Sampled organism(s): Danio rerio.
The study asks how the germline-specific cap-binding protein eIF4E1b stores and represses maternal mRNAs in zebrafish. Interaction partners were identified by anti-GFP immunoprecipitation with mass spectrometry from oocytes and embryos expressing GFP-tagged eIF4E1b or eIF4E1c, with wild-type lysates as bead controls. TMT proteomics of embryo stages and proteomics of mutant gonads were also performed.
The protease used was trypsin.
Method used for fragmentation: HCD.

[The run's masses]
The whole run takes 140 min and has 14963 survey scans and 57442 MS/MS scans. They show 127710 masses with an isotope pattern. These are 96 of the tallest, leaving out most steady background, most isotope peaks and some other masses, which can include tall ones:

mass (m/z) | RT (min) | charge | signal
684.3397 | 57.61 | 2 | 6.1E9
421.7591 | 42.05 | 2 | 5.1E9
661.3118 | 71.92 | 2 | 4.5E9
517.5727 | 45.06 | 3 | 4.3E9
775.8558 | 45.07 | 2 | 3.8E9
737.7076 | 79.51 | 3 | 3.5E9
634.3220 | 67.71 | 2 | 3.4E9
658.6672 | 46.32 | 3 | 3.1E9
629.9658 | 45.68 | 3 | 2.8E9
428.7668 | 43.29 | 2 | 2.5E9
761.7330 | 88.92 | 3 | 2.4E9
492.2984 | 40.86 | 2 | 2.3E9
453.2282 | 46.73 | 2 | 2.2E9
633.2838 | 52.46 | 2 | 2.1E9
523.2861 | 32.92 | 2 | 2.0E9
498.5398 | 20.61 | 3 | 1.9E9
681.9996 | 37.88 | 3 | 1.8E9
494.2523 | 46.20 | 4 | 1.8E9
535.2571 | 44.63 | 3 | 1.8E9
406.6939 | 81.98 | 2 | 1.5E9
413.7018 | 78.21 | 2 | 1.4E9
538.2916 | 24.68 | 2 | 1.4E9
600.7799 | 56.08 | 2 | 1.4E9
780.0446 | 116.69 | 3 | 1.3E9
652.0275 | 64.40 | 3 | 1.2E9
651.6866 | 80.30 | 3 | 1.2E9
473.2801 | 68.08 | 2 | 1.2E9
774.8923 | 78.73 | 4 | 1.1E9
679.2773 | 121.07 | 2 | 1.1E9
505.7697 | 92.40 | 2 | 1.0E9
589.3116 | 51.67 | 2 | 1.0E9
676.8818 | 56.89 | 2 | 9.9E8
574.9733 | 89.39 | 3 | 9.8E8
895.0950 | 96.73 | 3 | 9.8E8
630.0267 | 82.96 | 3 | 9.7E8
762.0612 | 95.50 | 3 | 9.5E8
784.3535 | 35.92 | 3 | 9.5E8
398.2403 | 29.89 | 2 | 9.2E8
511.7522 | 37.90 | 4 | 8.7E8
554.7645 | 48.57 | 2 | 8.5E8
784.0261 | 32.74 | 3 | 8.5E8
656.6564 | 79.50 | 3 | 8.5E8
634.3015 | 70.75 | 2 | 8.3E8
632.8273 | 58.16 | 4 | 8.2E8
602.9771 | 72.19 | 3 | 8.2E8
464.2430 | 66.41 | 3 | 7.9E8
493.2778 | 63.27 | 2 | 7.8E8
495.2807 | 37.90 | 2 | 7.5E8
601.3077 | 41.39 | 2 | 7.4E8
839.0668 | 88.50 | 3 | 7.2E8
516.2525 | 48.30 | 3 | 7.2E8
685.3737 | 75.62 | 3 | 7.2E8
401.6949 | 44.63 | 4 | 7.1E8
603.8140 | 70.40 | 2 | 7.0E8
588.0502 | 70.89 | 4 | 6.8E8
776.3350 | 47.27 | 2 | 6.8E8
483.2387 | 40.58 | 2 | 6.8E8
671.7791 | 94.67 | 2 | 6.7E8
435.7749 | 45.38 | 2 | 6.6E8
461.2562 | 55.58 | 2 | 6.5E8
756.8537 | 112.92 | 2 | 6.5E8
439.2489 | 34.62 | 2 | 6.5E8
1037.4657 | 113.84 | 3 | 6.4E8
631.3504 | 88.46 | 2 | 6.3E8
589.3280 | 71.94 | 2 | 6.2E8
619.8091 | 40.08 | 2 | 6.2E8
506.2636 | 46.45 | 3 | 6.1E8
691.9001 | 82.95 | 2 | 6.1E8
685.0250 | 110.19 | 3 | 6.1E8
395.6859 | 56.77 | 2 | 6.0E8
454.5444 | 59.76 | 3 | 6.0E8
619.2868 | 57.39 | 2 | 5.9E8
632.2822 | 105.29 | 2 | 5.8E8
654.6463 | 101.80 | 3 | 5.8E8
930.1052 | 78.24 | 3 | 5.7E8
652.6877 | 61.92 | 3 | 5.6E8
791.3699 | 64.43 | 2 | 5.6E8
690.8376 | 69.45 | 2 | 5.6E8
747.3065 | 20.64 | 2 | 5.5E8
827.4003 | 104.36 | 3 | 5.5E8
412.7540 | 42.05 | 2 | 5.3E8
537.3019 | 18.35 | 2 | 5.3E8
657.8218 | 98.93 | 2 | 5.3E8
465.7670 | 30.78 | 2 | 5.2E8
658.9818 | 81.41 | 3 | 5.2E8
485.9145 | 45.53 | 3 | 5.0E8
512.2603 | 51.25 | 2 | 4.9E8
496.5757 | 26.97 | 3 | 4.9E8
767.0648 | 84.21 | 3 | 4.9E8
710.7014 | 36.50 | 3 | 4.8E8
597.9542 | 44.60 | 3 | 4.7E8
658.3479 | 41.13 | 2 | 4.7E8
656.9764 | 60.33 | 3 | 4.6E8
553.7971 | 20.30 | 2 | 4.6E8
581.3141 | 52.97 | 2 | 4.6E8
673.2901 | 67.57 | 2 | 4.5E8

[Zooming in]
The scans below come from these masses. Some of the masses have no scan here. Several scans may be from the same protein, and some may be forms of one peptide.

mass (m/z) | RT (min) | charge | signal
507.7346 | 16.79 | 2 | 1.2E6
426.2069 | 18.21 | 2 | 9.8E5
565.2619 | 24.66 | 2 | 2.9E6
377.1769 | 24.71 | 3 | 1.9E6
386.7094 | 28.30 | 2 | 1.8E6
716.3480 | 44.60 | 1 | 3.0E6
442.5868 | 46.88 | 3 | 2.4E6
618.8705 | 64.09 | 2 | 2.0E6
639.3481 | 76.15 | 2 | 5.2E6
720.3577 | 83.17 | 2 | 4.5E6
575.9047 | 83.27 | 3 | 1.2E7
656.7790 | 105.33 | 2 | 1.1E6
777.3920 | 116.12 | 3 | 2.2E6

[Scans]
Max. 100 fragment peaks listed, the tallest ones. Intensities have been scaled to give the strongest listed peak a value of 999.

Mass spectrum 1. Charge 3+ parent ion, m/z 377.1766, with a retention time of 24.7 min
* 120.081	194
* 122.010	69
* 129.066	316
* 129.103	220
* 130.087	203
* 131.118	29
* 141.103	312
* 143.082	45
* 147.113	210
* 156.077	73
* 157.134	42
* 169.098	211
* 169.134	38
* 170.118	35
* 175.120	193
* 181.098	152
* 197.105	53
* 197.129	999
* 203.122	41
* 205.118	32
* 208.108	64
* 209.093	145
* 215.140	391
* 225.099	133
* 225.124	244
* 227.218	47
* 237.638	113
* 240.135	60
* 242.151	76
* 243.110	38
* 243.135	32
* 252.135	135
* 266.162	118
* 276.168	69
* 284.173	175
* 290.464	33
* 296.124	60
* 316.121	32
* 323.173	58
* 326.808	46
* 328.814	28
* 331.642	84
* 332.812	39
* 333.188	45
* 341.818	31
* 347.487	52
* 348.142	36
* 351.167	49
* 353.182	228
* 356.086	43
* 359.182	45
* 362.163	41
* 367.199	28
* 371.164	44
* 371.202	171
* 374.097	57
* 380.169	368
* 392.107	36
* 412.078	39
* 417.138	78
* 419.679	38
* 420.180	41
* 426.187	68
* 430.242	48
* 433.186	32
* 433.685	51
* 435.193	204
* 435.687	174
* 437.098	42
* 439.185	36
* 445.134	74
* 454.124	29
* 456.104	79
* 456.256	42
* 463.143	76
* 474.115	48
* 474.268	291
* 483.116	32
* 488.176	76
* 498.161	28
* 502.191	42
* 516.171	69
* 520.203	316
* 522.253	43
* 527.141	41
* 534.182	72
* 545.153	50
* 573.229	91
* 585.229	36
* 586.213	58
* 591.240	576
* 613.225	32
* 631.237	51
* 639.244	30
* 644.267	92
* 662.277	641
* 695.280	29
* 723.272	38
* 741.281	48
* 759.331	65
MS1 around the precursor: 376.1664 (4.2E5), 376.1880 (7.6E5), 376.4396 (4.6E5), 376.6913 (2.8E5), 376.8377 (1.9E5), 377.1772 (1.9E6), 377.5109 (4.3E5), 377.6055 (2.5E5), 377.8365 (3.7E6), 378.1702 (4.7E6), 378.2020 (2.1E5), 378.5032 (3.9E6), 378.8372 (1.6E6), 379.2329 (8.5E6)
Fragment matches: 147.113 y1 +K, 284.173 y2 +H, 371.202 y3 +S, 520.203 y4 +C[+45.9877], 591.240 y5 +A, 296.124 y5++, 662.277 y6 +A, 331.642 y6++, 380.169 y7++ +P, 243.135 b2 +EI, 129.103 y1-H2O, 130.087 y1-NH3, 266.162 y2-H2O, 502.191 y4-H2O, 573.229 y5-H2O, 644.267 y6-H2O, 371.164 y7-H2O++, 435.193 y8-H2O++, 435.687 y8-NH3++, 225.124 b2-H2O, 353.182 b3-H2O, 522.253 b5-NH3, 215.140 a2, 141.103 int(PA-CO), 143.082 int(AA), 169.098 int(PA), 197.105 int(SH-CO), 225.099 int(SH), 240.135 int(PAA), 242.151 int(IQ), 356.086 int(C[+45.9877]SH-H2O), 374.097 int(C[+45.9877]SH), 445.134 int(AC[+45.9877]SH), 613.225 int(PAAC[+45.9877]SH)
Putative IDs:
#1 EIQPAAC[+45.9877]SHK 0.90

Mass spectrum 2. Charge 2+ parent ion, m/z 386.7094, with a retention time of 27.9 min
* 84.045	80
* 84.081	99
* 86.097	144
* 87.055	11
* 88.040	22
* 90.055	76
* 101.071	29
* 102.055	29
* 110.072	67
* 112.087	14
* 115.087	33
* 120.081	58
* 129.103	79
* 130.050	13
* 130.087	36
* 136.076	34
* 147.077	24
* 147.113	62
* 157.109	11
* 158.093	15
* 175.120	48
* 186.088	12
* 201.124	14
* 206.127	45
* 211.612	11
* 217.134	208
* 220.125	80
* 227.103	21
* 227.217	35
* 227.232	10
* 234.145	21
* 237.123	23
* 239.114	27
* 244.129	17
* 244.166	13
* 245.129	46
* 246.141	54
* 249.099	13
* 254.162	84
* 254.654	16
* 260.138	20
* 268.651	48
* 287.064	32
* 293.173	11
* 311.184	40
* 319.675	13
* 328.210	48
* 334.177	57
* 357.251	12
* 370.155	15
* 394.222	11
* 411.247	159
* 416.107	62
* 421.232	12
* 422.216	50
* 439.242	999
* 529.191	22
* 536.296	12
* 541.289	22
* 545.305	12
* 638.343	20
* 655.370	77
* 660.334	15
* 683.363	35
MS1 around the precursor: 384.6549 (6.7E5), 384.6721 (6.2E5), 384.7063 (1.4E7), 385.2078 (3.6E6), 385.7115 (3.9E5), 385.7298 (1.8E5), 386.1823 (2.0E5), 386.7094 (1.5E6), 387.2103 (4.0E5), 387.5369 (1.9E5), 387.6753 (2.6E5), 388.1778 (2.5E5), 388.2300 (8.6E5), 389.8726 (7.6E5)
Fragment matches: 90.055 y1 +A, 237.123 y2 +F, 334.177 y3 +P, 254.162 b2 +RP, 311.184 b3 +G, 439.242 b4 +Q, 220.125 b4++, 536.296 b5 +P, 268.651 b5++, 683.363 b6 +F, 293.173 b3-H2O, 421.232 b4-H2O, 422.216 b4-NH3, 211.612 b4-NH3++, 260.138 b5-NH3++, 411.247 a4, 655.370 a6, 158.093 int(GQ-CO), 186.088 int(GQ), 217.134 int(PF-CO), 245.129 int(PF), 84.045 imm Q-NH3, 101.071 imm Q, 112.087 imm R-NH3, 120.081 imm F
Putative IDs:
#1 RPGQPFA 0.95

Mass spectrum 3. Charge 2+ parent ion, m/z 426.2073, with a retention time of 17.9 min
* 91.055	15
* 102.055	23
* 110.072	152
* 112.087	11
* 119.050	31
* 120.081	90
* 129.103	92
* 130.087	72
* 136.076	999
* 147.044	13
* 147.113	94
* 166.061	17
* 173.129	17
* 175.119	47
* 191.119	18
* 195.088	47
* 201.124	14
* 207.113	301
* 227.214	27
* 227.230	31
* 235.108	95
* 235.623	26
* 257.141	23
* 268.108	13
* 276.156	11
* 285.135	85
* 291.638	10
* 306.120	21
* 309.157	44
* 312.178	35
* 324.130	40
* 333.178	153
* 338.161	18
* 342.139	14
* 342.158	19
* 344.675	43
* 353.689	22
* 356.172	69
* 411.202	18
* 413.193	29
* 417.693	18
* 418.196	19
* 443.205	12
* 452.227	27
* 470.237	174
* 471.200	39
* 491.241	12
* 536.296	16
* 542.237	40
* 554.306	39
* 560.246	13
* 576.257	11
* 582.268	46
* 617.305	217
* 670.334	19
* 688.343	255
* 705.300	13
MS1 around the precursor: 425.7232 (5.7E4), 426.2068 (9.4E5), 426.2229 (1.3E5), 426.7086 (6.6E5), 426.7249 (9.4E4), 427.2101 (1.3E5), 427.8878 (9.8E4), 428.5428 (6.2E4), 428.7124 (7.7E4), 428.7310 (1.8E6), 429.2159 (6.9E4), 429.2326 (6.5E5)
Fragment matches: 147.113 y1 +K, 276.156 y2 +E, 333.178 y3 +G, 470.237 y4 +H, 235.623 y4++, 617.305 y5 +F, 309.157 y5++, 688.343 y6 +A, 344.675 y6++, 235.108 b2 +YA, 576.257 b5 +FHG, 705.300 b6 +E, 129.103 y1-H2O, 130.087 y1-NH3, 452.227 y4-H2O, 670.334 y6-H2O, 207.113 a2, 417.693 parent-NH3++, 195.088 int(HG), 257.141 int(FH-CO), 285.135 int(FH), 306.120 int(HGE-H2O), 324.130 int(HGE), 342.158 int(FHG), 356.172 int(AFH), 413.193 int(AFHG), 471.200 int(FHGE), 102.055 imm E, 110.072 imm H, 120.081 imm F, 136.076 imm Y, 418.196 parent-NH3++ M+1
Putative IDs:
#1 YAFHGEK 0.99

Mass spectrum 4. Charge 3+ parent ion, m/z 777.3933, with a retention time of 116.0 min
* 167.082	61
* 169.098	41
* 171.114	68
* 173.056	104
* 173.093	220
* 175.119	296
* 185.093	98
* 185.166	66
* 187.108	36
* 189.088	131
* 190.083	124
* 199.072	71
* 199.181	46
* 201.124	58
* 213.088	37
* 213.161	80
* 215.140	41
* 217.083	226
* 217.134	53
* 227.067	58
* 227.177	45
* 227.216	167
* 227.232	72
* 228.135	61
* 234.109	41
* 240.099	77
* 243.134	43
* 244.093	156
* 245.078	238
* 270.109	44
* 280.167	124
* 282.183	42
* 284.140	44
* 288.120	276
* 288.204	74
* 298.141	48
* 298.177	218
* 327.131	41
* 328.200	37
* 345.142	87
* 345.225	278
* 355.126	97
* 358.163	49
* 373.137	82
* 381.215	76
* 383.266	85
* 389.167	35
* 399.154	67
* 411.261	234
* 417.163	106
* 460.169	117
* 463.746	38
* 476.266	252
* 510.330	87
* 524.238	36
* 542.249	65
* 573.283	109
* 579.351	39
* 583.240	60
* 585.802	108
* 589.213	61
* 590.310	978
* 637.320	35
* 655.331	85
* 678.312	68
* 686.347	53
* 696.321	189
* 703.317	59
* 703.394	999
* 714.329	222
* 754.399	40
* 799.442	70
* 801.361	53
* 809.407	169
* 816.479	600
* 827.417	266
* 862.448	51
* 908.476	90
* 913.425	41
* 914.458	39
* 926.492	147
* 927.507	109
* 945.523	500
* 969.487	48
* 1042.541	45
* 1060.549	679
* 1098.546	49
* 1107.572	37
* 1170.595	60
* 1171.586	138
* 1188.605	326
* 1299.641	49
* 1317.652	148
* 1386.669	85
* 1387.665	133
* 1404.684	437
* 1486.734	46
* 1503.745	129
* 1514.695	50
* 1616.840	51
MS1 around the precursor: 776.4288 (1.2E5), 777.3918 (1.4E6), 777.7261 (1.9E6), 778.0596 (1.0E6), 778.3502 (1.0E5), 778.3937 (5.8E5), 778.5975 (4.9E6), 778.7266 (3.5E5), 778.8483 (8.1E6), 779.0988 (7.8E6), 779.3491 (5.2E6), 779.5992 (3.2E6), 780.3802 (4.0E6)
Fragment matches: 175.119 y1 +R, 288.204 y2 +L, 345.225 y3 +G, 476.266 y4 +M, 590.310 y5 +N, 703.394 y6 +L, 816.479 y7 +L, 945.523 y8 +E, 1060.549 y9 +D, 1188.605 y10 +Q, 1317.652 y11 +E, 1404.684 y12 +S, 1503.745 y13 +V, 1616.840 y14 +L, 173.093 b2 +TA, 288.120 b3 +D, 417.163 b4 +E, 714.329 b7 +PSL, 827.417 b8 +L, 926.492 b9 +V, 1514.695 b14, 328.200 y3-NH3, 573.283 y5-NH3, 927.507 y8-H2O, 1042.541 y9-H2O, 1170.595 y10-H2O, 1171.586 y10-NH3, 585.802 y10-H2O++, 1299.641 y11-H2O, 1386.669 y12-H2O, 1387.665 y12-NH3, 1486.734 y13-NH3, 270.109 b3-H2O, 399.154 b4-H2O, 583.240 b6-H2O, 696.321 b7-H2O, 809.407 b8-H2O, 908.476 b9-H2O, 389.167 a4, 167.082 int(PS-H2O), 169.098 int(VS-H2O), 171.114 int(GL), 185.093 int(PS), 185.166 int(LV-CO), 187.108 int(VS), 189.088 int(SE-CO), 199.072 int(SE-H2O), 199.181 int(LL-CO), 201.124 int(SL), 213.161 int(LV), 215.140 int(EL-CO), 217.083 int(SE), 227.067 int(DE-H2O), 227.177 int(LL), 228.135 int(LN), 243.134 int(EL), 244.093 int(QD), 245.078 int(DE), 280.167 int(PSL-H2O), 298.177 int(PSL), 327.131 int(SEQ-H2O), 345.142 int(SEQ), 355.126 int(EQD-H2O), 358.163 int(DEL), 373.137 int(EQD), 411.261 int(PSLL), 460.169 int(SEQD), 510.330 int(PSLLV)
Putative IDs:
#1 TADEPSLLVSEQDELLNMGLR 0.99

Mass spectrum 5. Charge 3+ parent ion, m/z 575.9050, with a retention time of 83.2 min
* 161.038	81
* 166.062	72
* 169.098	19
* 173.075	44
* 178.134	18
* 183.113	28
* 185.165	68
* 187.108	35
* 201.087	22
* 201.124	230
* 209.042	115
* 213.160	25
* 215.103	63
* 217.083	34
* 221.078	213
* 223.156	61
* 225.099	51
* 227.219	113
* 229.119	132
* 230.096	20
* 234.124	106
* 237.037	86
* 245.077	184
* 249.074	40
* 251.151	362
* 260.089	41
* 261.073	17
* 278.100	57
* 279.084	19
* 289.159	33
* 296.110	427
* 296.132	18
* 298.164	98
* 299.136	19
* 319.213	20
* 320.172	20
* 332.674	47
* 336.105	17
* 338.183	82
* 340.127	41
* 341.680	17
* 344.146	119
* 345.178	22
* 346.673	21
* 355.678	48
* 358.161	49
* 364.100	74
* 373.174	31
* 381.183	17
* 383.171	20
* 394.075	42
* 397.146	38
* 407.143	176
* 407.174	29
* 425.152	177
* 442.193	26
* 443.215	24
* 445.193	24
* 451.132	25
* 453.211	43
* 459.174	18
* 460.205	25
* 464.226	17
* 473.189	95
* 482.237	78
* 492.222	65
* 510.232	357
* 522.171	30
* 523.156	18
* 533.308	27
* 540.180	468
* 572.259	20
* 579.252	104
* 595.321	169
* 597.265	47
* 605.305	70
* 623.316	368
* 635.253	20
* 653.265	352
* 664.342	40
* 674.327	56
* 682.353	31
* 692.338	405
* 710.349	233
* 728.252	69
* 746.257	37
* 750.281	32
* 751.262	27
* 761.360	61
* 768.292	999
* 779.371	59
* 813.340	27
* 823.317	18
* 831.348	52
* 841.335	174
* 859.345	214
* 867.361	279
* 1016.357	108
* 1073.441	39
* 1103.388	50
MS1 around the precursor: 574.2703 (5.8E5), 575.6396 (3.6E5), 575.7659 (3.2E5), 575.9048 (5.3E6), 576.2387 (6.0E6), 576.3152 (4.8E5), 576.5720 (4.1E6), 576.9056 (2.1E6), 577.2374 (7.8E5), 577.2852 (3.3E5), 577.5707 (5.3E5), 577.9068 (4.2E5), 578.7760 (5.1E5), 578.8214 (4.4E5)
Fragment matches: 296.110 y2 +C[+45.9877]K, 425.152 y3 +E, 540.180 y4 +D, 653.265 y5 +I, 768.292 y6 +D, 867.361 y7 +V, 1016.357 y8 +C[+45.9877], 1103.388 y9 +S, 251.151 b2 +LH, 338.183 b3 +S, 453.211 b4 +D, 510.232 b5 +G, 623.316 b6 +L, 710.349 b7 +S, 355.678 b7++, 859.345 b8 +C[+45.9877], 1073.441 b10 +VD, 278.100 y2-H2O, 279.084 y2-NH3, 407.143 y3-H2O, 522.171 y4-H2O, 523.156 y4-NH3, 635.253 y5-H2O, 750.281 y6-H2O, 751.262 y6-NH3, 320.172 b3-H2O, 492.222 b5-H2O, 605.305 b6-H2O, 692.338 b7-H2O, 346.673 b7-H2O++, 841.335 b8-H2O, 223.156 a2, 482.237 a5, 595.321 a6, 682.353 a7, 831.348 a8, 183.113 int(LS-H2O), 187.108 int(VD-CO), 201.124 int(LS), 209.042 int(SC[+45.9877]-CO), 215.103 int(VD), 217.083 int(DE-CO), 221.078 int(C[+45.9877]V-CO), 225.099 int(HS), 229.119 int(DI), 237.037 int(SC[+45.9877]), 245.077 int(DE), 249.074 int(C[+45.9877]V), 260.089 int(SDG), 336.105 int(SC[+45.9877]V), 340.127 int(HSD), 344.146 int(DID), 358.161 int(IDE), 364.100 int(C[+45.9877]VD), 373.174 int(SDGL), 394.075 int(DEC[+45.9877]), 397.146 int(HSDG), 443.215 int(VDID), 451.132 int(SC[+45.9877]VD), 473.189 int(DIDE)
Putative IDs:
#1 LHSDGLSC[+45.9877]VDIDEC[+45.9877]K 0.90

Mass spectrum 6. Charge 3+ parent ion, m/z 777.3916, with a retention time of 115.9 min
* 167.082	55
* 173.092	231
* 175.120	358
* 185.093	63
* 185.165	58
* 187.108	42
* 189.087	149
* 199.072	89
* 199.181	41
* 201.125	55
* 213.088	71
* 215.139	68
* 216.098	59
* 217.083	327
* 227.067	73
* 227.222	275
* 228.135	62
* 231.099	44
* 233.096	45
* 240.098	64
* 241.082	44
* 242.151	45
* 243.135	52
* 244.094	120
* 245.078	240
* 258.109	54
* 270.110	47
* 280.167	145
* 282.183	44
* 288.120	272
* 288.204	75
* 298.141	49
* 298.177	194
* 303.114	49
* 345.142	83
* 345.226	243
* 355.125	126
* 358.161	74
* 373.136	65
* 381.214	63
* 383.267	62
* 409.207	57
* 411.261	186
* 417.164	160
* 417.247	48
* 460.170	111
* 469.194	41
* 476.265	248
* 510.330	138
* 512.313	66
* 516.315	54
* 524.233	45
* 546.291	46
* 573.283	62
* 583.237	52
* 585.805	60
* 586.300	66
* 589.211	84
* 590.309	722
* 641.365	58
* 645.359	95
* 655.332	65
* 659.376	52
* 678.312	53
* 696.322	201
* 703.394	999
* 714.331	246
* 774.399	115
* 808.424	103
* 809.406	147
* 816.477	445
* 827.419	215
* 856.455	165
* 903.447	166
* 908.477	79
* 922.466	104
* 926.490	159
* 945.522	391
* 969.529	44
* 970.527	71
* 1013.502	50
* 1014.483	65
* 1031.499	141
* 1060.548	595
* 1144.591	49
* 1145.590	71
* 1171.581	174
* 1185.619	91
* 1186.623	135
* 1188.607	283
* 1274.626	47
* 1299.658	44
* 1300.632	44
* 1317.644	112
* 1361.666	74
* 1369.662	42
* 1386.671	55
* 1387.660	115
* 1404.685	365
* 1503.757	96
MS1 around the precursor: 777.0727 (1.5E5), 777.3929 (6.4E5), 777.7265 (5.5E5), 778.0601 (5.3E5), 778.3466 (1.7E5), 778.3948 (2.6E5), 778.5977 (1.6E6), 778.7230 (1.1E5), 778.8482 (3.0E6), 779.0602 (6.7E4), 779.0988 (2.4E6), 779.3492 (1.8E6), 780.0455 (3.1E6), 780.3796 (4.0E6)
The same precursor as scan 4 and at about the same time. The peaks in common include scan 4's y6, y7, y8, y9, y10, y11, y12 and y13.
Fragment matches: 175.120 y1 +R, 288.204 y2 +L, 345.226 y3 +G, 476.265 y4 +M, 590.309 y5 +N, 703.394 y6 +L, 816.477 y7 +L, 945.522 y8 +E, 1060.548 y9 +D, 1188.607 y10 +Q, 1317.644 y11 +E, 1404.685 y12 +S, 1503.757 y13 +V, 173.092 b2 +TA, 288.120 b3 +D, 417.164 b4 +E, 714.331 b7 +PSL, 827.419 b8 +L, 926.490 b9 +V, 573.283 y5-NH3, 1171.581 y10-NH3, 585.805 y10-H2O++, 586.300 y10-NH3++, 1300.632 y11-NH3, 1386.671 y12-H2O, 1387.660 y12-NH3, 856.455 y15-H2O++, 270.110 b3-H2O, 583.237 b6-H2O, 696.322 b7-H2O, 809.406 b8-H2O, 908.477 b9-H2O, 167.082 int(PS-H2O), 185.093 int(PS), 187.108 int(VS), 189.087 int(SE-CO), 199.072 int(SE-H2O), 201.125 int(SL), 215.139 int(EL-CO), 216.098 int(QD-CO), 217.083 int(SE), 227.067 int(DE-H2O), 228.135 int(LN), 240.098 int(EQ-H2O), 243.135 int(EL), 244.094 int(QD), 245.078 int(DE), 258.109 int(EQ), 280.167 int(PSL-H2O), 298.177 int(PSL), 303.114 int(NMG), 345.142 int(SEQ), 355.125 int(EQD-H2O), 358.161 int(DEL), 373.136 int(EQD), 411.261 int(PSLL), 460.170 int(SEQD), 510.330 int(PSLLV)
Putative IDs:
#1 TADEPSLLVSEQDELLNMGLR 0.99
Apparently also in the isolation window: IRELESQLSELQEDLELER (3+, m/z 777.07): 417.247 y3, 546.291 y4, 641.365 b5, 659.376 y5, 774.399 y6, 903.447 y7, 1031.499 y8, 1144.591 y9, 1185.619 b10

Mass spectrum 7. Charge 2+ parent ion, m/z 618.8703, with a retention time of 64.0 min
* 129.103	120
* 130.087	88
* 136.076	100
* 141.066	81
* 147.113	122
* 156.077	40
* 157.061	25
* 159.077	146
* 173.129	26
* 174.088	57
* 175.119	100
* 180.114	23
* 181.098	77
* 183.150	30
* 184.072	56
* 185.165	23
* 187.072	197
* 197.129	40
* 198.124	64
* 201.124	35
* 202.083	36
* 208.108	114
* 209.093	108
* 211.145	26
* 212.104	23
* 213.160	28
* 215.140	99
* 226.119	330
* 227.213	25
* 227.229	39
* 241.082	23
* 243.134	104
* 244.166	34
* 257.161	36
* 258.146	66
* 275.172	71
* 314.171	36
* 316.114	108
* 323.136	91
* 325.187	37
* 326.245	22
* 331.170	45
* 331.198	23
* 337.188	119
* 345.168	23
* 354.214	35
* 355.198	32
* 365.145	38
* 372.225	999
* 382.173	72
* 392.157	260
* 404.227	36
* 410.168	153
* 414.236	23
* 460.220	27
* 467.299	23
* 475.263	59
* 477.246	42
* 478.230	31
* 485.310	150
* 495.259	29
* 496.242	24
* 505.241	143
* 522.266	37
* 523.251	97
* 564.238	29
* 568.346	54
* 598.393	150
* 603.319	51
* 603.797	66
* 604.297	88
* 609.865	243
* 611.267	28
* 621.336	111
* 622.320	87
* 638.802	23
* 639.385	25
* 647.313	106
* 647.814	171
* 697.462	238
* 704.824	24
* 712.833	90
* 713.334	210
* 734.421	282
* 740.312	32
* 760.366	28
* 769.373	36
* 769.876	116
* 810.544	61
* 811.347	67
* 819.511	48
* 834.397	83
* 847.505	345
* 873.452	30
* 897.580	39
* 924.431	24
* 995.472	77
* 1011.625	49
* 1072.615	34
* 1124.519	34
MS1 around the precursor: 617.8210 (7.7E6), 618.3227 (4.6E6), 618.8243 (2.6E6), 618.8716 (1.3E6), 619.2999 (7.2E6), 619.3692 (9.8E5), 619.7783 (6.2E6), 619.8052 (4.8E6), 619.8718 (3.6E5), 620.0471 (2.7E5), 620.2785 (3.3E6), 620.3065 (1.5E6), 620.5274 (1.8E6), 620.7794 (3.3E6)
Fragment matches: 147.113 y1 +K, 275.172 y2 +Q, 372.225 y3 +P, 485.310 y4 +L, 598.393 y5 +L, 697.462 y6 +V, 810.544 y7 +L, 897.580 y8 +S, 1011.625 y9 +N, 226.119 b2 +QP, 129.103 y1-H2O, 130.087 y1-NH3, 257.161 y2-H2O, 258.146 y2-NH3, 354.214 y3-H2O, 355.198 y3-NH3, 467.299 y4-H2O, 208.108 b2-H2O, 209.093 b2-NH3, 323.136 b3-NH3, 410.168 b4-NH3, 522.266 b5-H2O, 523.251 b5-NH3, 621.336 b6-H2O, 622.320 b6-NH3, 734.421 b7-H2O, 847.505 b8-H2O, 1072.615 b10-H2O, 198.124 a2, 609.865 parent-H2O++, 173.129 int(SL-CO), 174.088 int(NS-CO), 183.150 int(LP-CO), 184.072 int(NS-H2O), 185.165 int(LV-CO), 201.124 int(SL), 202.083 int(NS), 211.145 int(LP), 212.104 int(PN), 213.160 int(LV), 326.245 int(LVL), 414.236 int(NSLV)
Putative IDs:
#1 QPNSLVLLPQK 0.99

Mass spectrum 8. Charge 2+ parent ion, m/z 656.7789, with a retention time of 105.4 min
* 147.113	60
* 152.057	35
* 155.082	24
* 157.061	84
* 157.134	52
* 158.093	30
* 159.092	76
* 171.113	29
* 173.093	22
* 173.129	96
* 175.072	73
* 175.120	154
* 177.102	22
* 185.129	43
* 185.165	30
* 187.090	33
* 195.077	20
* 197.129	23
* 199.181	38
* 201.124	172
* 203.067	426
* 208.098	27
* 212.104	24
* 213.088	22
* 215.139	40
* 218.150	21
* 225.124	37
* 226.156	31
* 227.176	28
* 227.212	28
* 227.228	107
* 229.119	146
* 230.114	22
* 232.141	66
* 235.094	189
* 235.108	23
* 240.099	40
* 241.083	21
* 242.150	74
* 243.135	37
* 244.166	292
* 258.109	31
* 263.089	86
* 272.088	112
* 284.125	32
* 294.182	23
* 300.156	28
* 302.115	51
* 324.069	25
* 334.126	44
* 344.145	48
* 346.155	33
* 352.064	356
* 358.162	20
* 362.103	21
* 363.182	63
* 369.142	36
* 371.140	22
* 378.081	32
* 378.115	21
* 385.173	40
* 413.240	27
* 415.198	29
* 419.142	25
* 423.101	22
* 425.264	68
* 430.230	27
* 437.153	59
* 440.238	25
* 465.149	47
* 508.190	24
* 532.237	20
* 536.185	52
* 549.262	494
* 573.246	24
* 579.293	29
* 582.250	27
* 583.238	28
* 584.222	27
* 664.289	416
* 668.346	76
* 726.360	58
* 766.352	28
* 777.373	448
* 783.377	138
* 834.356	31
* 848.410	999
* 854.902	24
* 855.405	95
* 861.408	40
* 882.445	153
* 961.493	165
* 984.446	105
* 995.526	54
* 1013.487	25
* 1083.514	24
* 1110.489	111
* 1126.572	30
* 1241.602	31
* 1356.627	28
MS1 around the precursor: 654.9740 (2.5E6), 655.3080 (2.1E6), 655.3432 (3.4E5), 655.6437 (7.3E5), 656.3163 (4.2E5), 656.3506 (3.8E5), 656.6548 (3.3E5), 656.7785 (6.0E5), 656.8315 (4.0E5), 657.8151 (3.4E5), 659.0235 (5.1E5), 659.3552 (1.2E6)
Fragment matches: 175.120 y1 +R, 232.141 y2 +G, 363.182 y3 +M, 549.262 y4 +W, 664.289 y5 +D, 777.373 y6 +I, 848.410 y7 +A, 961.493 y8 +I, 1110.489 y9 +C[+45.9877], 203.067 b2 +SD, 352.064 b3 +C[+45.9877], 465.149 b4 +I, 536.185 b5 +A, 158.093 y1-NH3, 346.155 y3-NH3, 532.237 y4-NH3, 175.072 a2, 324.069 a3, 437.153 a4, 508.190 a5, 157.134 int(IA-CO), 185.129 int(IA), 201.124 int(ID-CO), 229.119 int(ID), 235.094 int(C[+45.9877]I-CO), 263.089 int(C[+45.9877]I), 300.156 int(AID), 302.115 int(DW), 334.126 int(C[+45.9877]IA), 378.115 int(DC[+45.9877]I), 413.240 int(IAID), 415.198 int(IDW), 159.092 imm W
Putative IDs:
#1 SDC[+45.9877]IAIDWMGR 0.90

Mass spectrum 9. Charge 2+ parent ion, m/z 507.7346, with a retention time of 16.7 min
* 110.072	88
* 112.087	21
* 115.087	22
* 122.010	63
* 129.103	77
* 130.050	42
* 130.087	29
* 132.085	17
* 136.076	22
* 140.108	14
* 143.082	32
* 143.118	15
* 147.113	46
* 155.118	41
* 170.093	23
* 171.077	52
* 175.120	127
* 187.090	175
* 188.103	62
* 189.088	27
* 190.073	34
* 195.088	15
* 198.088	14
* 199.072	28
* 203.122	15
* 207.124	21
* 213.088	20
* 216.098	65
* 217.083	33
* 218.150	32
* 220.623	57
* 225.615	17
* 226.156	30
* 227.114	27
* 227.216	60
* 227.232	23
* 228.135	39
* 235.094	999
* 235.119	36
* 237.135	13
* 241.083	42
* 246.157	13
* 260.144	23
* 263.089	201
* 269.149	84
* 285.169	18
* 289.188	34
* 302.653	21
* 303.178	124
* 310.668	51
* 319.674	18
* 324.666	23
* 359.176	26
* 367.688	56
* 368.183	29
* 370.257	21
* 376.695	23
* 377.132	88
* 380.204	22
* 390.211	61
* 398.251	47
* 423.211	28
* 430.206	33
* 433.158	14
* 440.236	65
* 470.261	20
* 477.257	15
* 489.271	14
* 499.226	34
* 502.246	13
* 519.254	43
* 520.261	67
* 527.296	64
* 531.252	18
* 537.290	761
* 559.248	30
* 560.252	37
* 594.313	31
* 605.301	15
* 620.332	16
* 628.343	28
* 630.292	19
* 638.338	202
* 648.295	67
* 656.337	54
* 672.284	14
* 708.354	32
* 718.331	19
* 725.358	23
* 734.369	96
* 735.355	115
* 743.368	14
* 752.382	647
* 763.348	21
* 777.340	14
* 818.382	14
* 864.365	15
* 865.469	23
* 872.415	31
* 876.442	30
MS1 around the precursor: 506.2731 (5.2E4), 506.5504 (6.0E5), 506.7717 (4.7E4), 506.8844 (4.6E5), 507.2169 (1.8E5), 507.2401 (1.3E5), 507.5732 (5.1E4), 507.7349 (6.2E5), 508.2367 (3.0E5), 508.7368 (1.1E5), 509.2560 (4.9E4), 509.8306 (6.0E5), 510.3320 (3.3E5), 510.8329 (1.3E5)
Fragment matches: 175.120 y1 +R, 246.157 y2 +A, 303.178 y3 +G, 440.236 y4 +H, 220.623 y4++, 537.290 y5 +P, 269.149 y5++, 638.338 y6 +T, 319.674 y6++, 752.382 y7 +N, 376.695 y7++, 865.469 y8 +I, 263.089 b2 +C[+45.9877]I, 377.132 b3 +N, 285.169 y3-H2O, 423.211 y4-NH3, 520.261 y5-NH3, 620.332 y6-H2O, 310.668 y6-H2O++, 734.369 y7-H2O, 735.355 y7-NH3, 367.688 y7-H2O++, 368.183 y7-NH3++, 122.010 a1, 235.094 a2, 499.226 parent-NH3++, 188.103 int(NT-CO), 195.088 int(HG), 198.088 int(NT-H2O), 207.124 int(PH-CO), 216.098 int(NT), 228.135 int(IN), 235.119 int(PH), 110.072 imm H, 112.087 imm R-NH3
Putative IDs:
#1 C[+45.9877]INTPHGAR 0.90

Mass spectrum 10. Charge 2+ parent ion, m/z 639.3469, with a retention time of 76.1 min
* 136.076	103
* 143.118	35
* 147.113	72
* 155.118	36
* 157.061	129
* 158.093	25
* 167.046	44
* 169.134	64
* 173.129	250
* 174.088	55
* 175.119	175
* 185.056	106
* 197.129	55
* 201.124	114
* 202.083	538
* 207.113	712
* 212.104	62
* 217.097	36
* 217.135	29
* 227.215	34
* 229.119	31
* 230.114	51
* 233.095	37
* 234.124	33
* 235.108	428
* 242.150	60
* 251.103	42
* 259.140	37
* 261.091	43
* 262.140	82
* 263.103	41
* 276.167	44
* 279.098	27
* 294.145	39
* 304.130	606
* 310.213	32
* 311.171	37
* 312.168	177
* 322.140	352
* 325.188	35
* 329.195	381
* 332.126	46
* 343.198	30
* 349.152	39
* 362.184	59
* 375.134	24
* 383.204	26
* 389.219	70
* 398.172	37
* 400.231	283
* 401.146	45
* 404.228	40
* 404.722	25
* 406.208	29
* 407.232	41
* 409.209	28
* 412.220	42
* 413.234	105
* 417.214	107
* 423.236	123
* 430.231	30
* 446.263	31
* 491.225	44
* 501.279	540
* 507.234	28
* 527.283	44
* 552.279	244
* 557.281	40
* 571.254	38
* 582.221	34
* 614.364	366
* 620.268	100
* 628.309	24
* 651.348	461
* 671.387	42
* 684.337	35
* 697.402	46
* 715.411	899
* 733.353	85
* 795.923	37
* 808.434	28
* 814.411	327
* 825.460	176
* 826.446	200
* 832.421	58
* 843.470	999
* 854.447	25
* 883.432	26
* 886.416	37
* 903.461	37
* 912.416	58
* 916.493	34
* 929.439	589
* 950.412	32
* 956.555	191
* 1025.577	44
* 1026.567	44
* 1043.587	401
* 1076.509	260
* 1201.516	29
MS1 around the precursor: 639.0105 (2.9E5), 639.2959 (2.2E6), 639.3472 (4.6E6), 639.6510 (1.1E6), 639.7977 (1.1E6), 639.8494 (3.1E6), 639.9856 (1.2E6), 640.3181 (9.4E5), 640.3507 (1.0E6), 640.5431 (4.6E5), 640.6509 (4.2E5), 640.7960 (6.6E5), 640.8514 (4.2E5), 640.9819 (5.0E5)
Fragment matches: 175.119 y1 +R, 329.195 y3 +PG, 400.231 y4 +A, 501.279 y5 +T, 614.364 y6 +L, 715.411 y7 +T, 843.470 y8 +Q, 956.555 y9 +I, 1043.587 y10 +S, 235.108 b2 +SF, 322.140 b3 +S, 158.093 y1-NH3, 312.168 y3-NH3, 383.204 y4-NH3, 697.402 y7-H2O, 825.460 y8-H2O, 826.446 y8-NH3, 413.234 y8-H2O++, 1025.577 y10-H2O, 1026.567 y10-NH3, 217.097 b2-H2O, 304.130 b3-H2O, 417.214 b4-H2O, 207.113 a2, 294.145 a3, 173.129 int(SI-CO), 201.124 int(SI), 212.104 int(QT-H2O), 230.114 int(QT), 242.150 int(IQ), 325.188 int(IQT-H2O), 343.198 int(IQT), 430.231 int(SIQT)
Putative IDs:
#1 SFSIQTLTAPGR 0.99

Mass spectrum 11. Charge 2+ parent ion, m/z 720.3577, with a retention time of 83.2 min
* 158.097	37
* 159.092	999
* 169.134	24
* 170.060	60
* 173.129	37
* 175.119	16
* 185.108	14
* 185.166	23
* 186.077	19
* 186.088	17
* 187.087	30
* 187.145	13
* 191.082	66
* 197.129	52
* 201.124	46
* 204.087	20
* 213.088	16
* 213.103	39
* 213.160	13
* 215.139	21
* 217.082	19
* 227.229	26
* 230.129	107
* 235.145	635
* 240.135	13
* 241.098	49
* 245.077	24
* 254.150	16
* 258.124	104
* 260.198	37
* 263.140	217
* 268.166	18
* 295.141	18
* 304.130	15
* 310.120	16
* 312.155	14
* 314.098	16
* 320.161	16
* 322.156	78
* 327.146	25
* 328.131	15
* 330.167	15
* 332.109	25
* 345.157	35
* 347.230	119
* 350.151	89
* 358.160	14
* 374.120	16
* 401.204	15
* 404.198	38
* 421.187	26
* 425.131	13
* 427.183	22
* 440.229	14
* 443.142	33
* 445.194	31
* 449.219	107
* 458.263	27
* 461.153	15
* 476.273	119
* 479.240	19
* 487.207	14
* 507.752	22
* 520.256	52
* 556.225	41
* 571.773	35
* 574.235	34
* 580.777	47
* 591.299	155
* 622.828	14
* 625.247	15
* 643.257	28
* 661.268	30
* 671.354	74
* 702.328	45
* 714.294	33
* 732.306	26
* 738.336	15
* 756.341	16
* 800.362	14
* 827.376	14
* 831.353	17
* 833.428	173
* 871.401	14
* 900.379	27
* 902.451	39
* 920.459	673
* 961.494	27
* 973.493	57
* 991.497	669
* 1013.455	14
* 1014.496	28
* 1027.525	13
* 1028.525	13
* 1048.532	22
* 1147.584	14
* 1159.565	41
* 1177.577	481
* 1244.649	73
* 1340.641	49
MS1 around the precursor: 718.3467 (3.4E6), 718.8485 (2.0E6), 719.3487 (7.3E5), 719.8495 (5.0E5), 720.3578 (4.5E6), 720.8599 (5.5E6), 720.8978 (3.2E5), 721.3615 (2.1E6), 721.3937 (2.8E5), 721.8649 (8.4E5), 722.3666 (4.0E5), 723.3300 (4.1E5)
Fragment matches: 260.198 y2 +IK, 347.230 y3 +S, 476.273 y4 +E, 591.299 y5 +D, 833.428 y7 +LE, 920.459 y8 +S, 991.497 y9 +A, 1177.577 y10 +W, 1340.641 y11 +Y, 263.140 b2 +VY, 449.219 b3 +W, 520.256 b4 +A, 458.263 y4-H2O, 702.328 y6-H2O, 902.451 y8-H2O, 973.493 y9-H2O, 1159.565 y10-H2O, 580.777 y10-NH3++, 235.145 a2, 173.129 int(SL-CO), 201.124 int(SL), 217.082 int(ES), 230.129 int(WA-CO), 245.077 int(ED), 258.124 int(WA), 312.155 int(SLE-H2O), 314.098 int(DES-H2O), 322.156 int(YW-CO), 327.146 int(WAS-H2O), 330.167 int(SLE), 332.109 int(DES), 345.157 int(WAS), 350.151 int(YW), 358.160 int(LED), 374.120 int(EDE), 401.204 int(ASLE), 421.187 int(YWA), 445.194 int(SLED), 461.153 int(EDES), 487.207 int(LEDE), 159.092 imm W
Putative IDs:
#1 VYWASLEDESIK 0.99

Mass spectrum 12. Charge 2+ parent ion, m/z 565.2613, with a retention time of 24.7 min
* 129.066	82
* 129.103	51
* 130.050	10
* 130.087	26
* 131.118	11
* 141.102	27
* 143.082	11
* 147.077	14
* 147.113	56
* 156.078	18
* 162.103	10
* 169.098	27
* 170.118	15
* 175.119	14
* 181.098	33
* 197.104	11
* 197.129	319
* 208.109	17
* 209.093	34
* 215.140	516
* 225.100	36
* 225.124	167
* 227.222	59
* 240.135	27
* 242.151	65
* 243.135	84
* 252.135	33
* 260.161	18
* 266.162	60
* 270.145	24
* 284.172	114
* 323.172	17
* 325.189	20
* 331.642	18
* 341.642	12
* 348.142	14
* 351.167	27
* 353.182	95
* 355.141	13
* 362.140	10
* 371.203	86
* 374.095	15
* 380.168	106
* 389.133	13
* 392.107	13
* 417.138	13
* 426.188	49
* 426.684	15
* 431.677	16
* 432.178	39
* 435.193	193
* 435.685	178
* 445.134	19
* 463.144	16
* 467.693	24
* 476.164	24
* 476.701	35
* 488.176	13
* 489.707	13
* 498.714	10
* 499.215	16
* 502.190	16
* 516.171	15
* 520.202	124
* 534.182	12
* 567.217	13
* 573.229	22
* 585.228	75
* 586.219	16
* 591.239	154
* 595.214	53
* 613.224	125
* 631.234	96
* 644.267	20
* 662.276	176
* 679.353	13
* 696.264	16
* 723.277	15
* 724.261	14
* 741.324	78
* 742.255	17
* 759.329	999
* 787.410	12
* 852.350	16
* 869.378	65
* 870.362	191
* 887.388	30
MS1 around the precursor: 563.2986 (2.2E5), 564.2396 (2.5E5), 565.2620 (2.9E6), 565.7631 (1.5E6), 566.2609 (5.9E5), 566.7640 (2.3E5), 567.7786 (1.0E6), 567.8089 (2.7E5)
Same neutral mass as scan 1, at another charge and at about the same time. Recurring here: scan 1's y1, y2, y3, y4, y5, y6, y6++ and y7++.
Fragment matches: 147.113 y1 +K, 284.172 y2 +H, 371.203 y3 +S, 520.202 y4 +C[+45.9877], 591.239 y5 +A, 662.276 y6 +A, 331.642 y6++, 380.168 y7++ +P, 887.388 y8 +Q, 243.135 b2 +EI, 129.103 y1-H2O, 130.087 y1-NH3, 266.162 y2-H2O, 502.190 y4-H2O, 573.229 y5-H2O, 644.267 y6-H2O, 741.324 y7-H2O, 869.378 y8-H2O, 870.362 y8-NH3, 435.193 y8-H2O++, 435.685 y8-NH3++, 225.124 b2-H2O, 353.182 b3-H2O, 215.140 a2, 141.102 int(PA-CO), 143.082 int(AA), 169.098 int(PA), 197.104 int(SH-CO), 225.100 int(SH), 240.135 int(PAA), 242.151 int(IQ), 374.095 int(C[+45.9877]SH), 389.133 int(PAAC[+45.9877]), 445.134 int(AC[+45.9877]SH), 476.164 int(PAAC[+45.9877]S), 613.224 int(PAAC[+45.9877]SH)
Putative IDs:
#1 EIQPAAC[+45.9877]SHK 0.90

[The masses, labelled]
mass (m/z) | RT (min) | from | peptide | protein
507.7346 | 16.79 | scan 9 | C[+45.9877]INTPHGAR | si:dkey-88l16.3
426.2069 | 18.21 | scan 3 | YAFHGEK | si:dkey-88l16.3
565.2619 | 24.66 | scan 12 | EIQPAAC[+45.9877]SHK | si:dkey-88l16.3
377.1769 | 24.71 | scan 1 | EIQPAAC[+45.9877]SHK | si:dkey-88l16.3
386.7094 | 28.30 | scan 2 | RPGQPFA | si:dkey-88l16.3
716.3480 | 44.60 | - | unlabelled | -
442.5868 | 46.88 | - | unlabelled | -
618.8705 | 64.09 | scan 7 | QPNSLVLLPQK | si:dkey-88l16.3
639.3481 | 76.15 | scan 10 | SFSIQTLTAPGR | si:dkey-88l16.3
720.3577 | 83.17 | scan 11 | VYWASLEDESIK | si:dkey-88l16.3
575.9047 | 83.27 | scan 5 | LHSDGLSC[+45.9877]VDIDEC[+45.9877]K | si:dkey-88l16.3
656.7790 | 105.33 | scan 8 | SDC[+45.9877]IAIDWMGR | si:dkey-88l16.3
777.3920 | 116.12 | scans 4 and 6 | TADEPSLLVSEQDELLNMGLR | si:dkey-88l16.3

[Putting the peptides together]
- Scans 1, 2, 3, 4, 5, 6, 7, 8, 9, 10, 11 and 12: 10 peptides of Uncharacterized protein si:dkey-88l16.3 isoform X1 (si:dkey-88l16.3, A0AC58GLH5). These scans cover residues 3006-3014, 3023-3047, 3074-3106, 3121-3139, 3151-3161, 3198-3208 and 3323-3329 of its 3896 residues.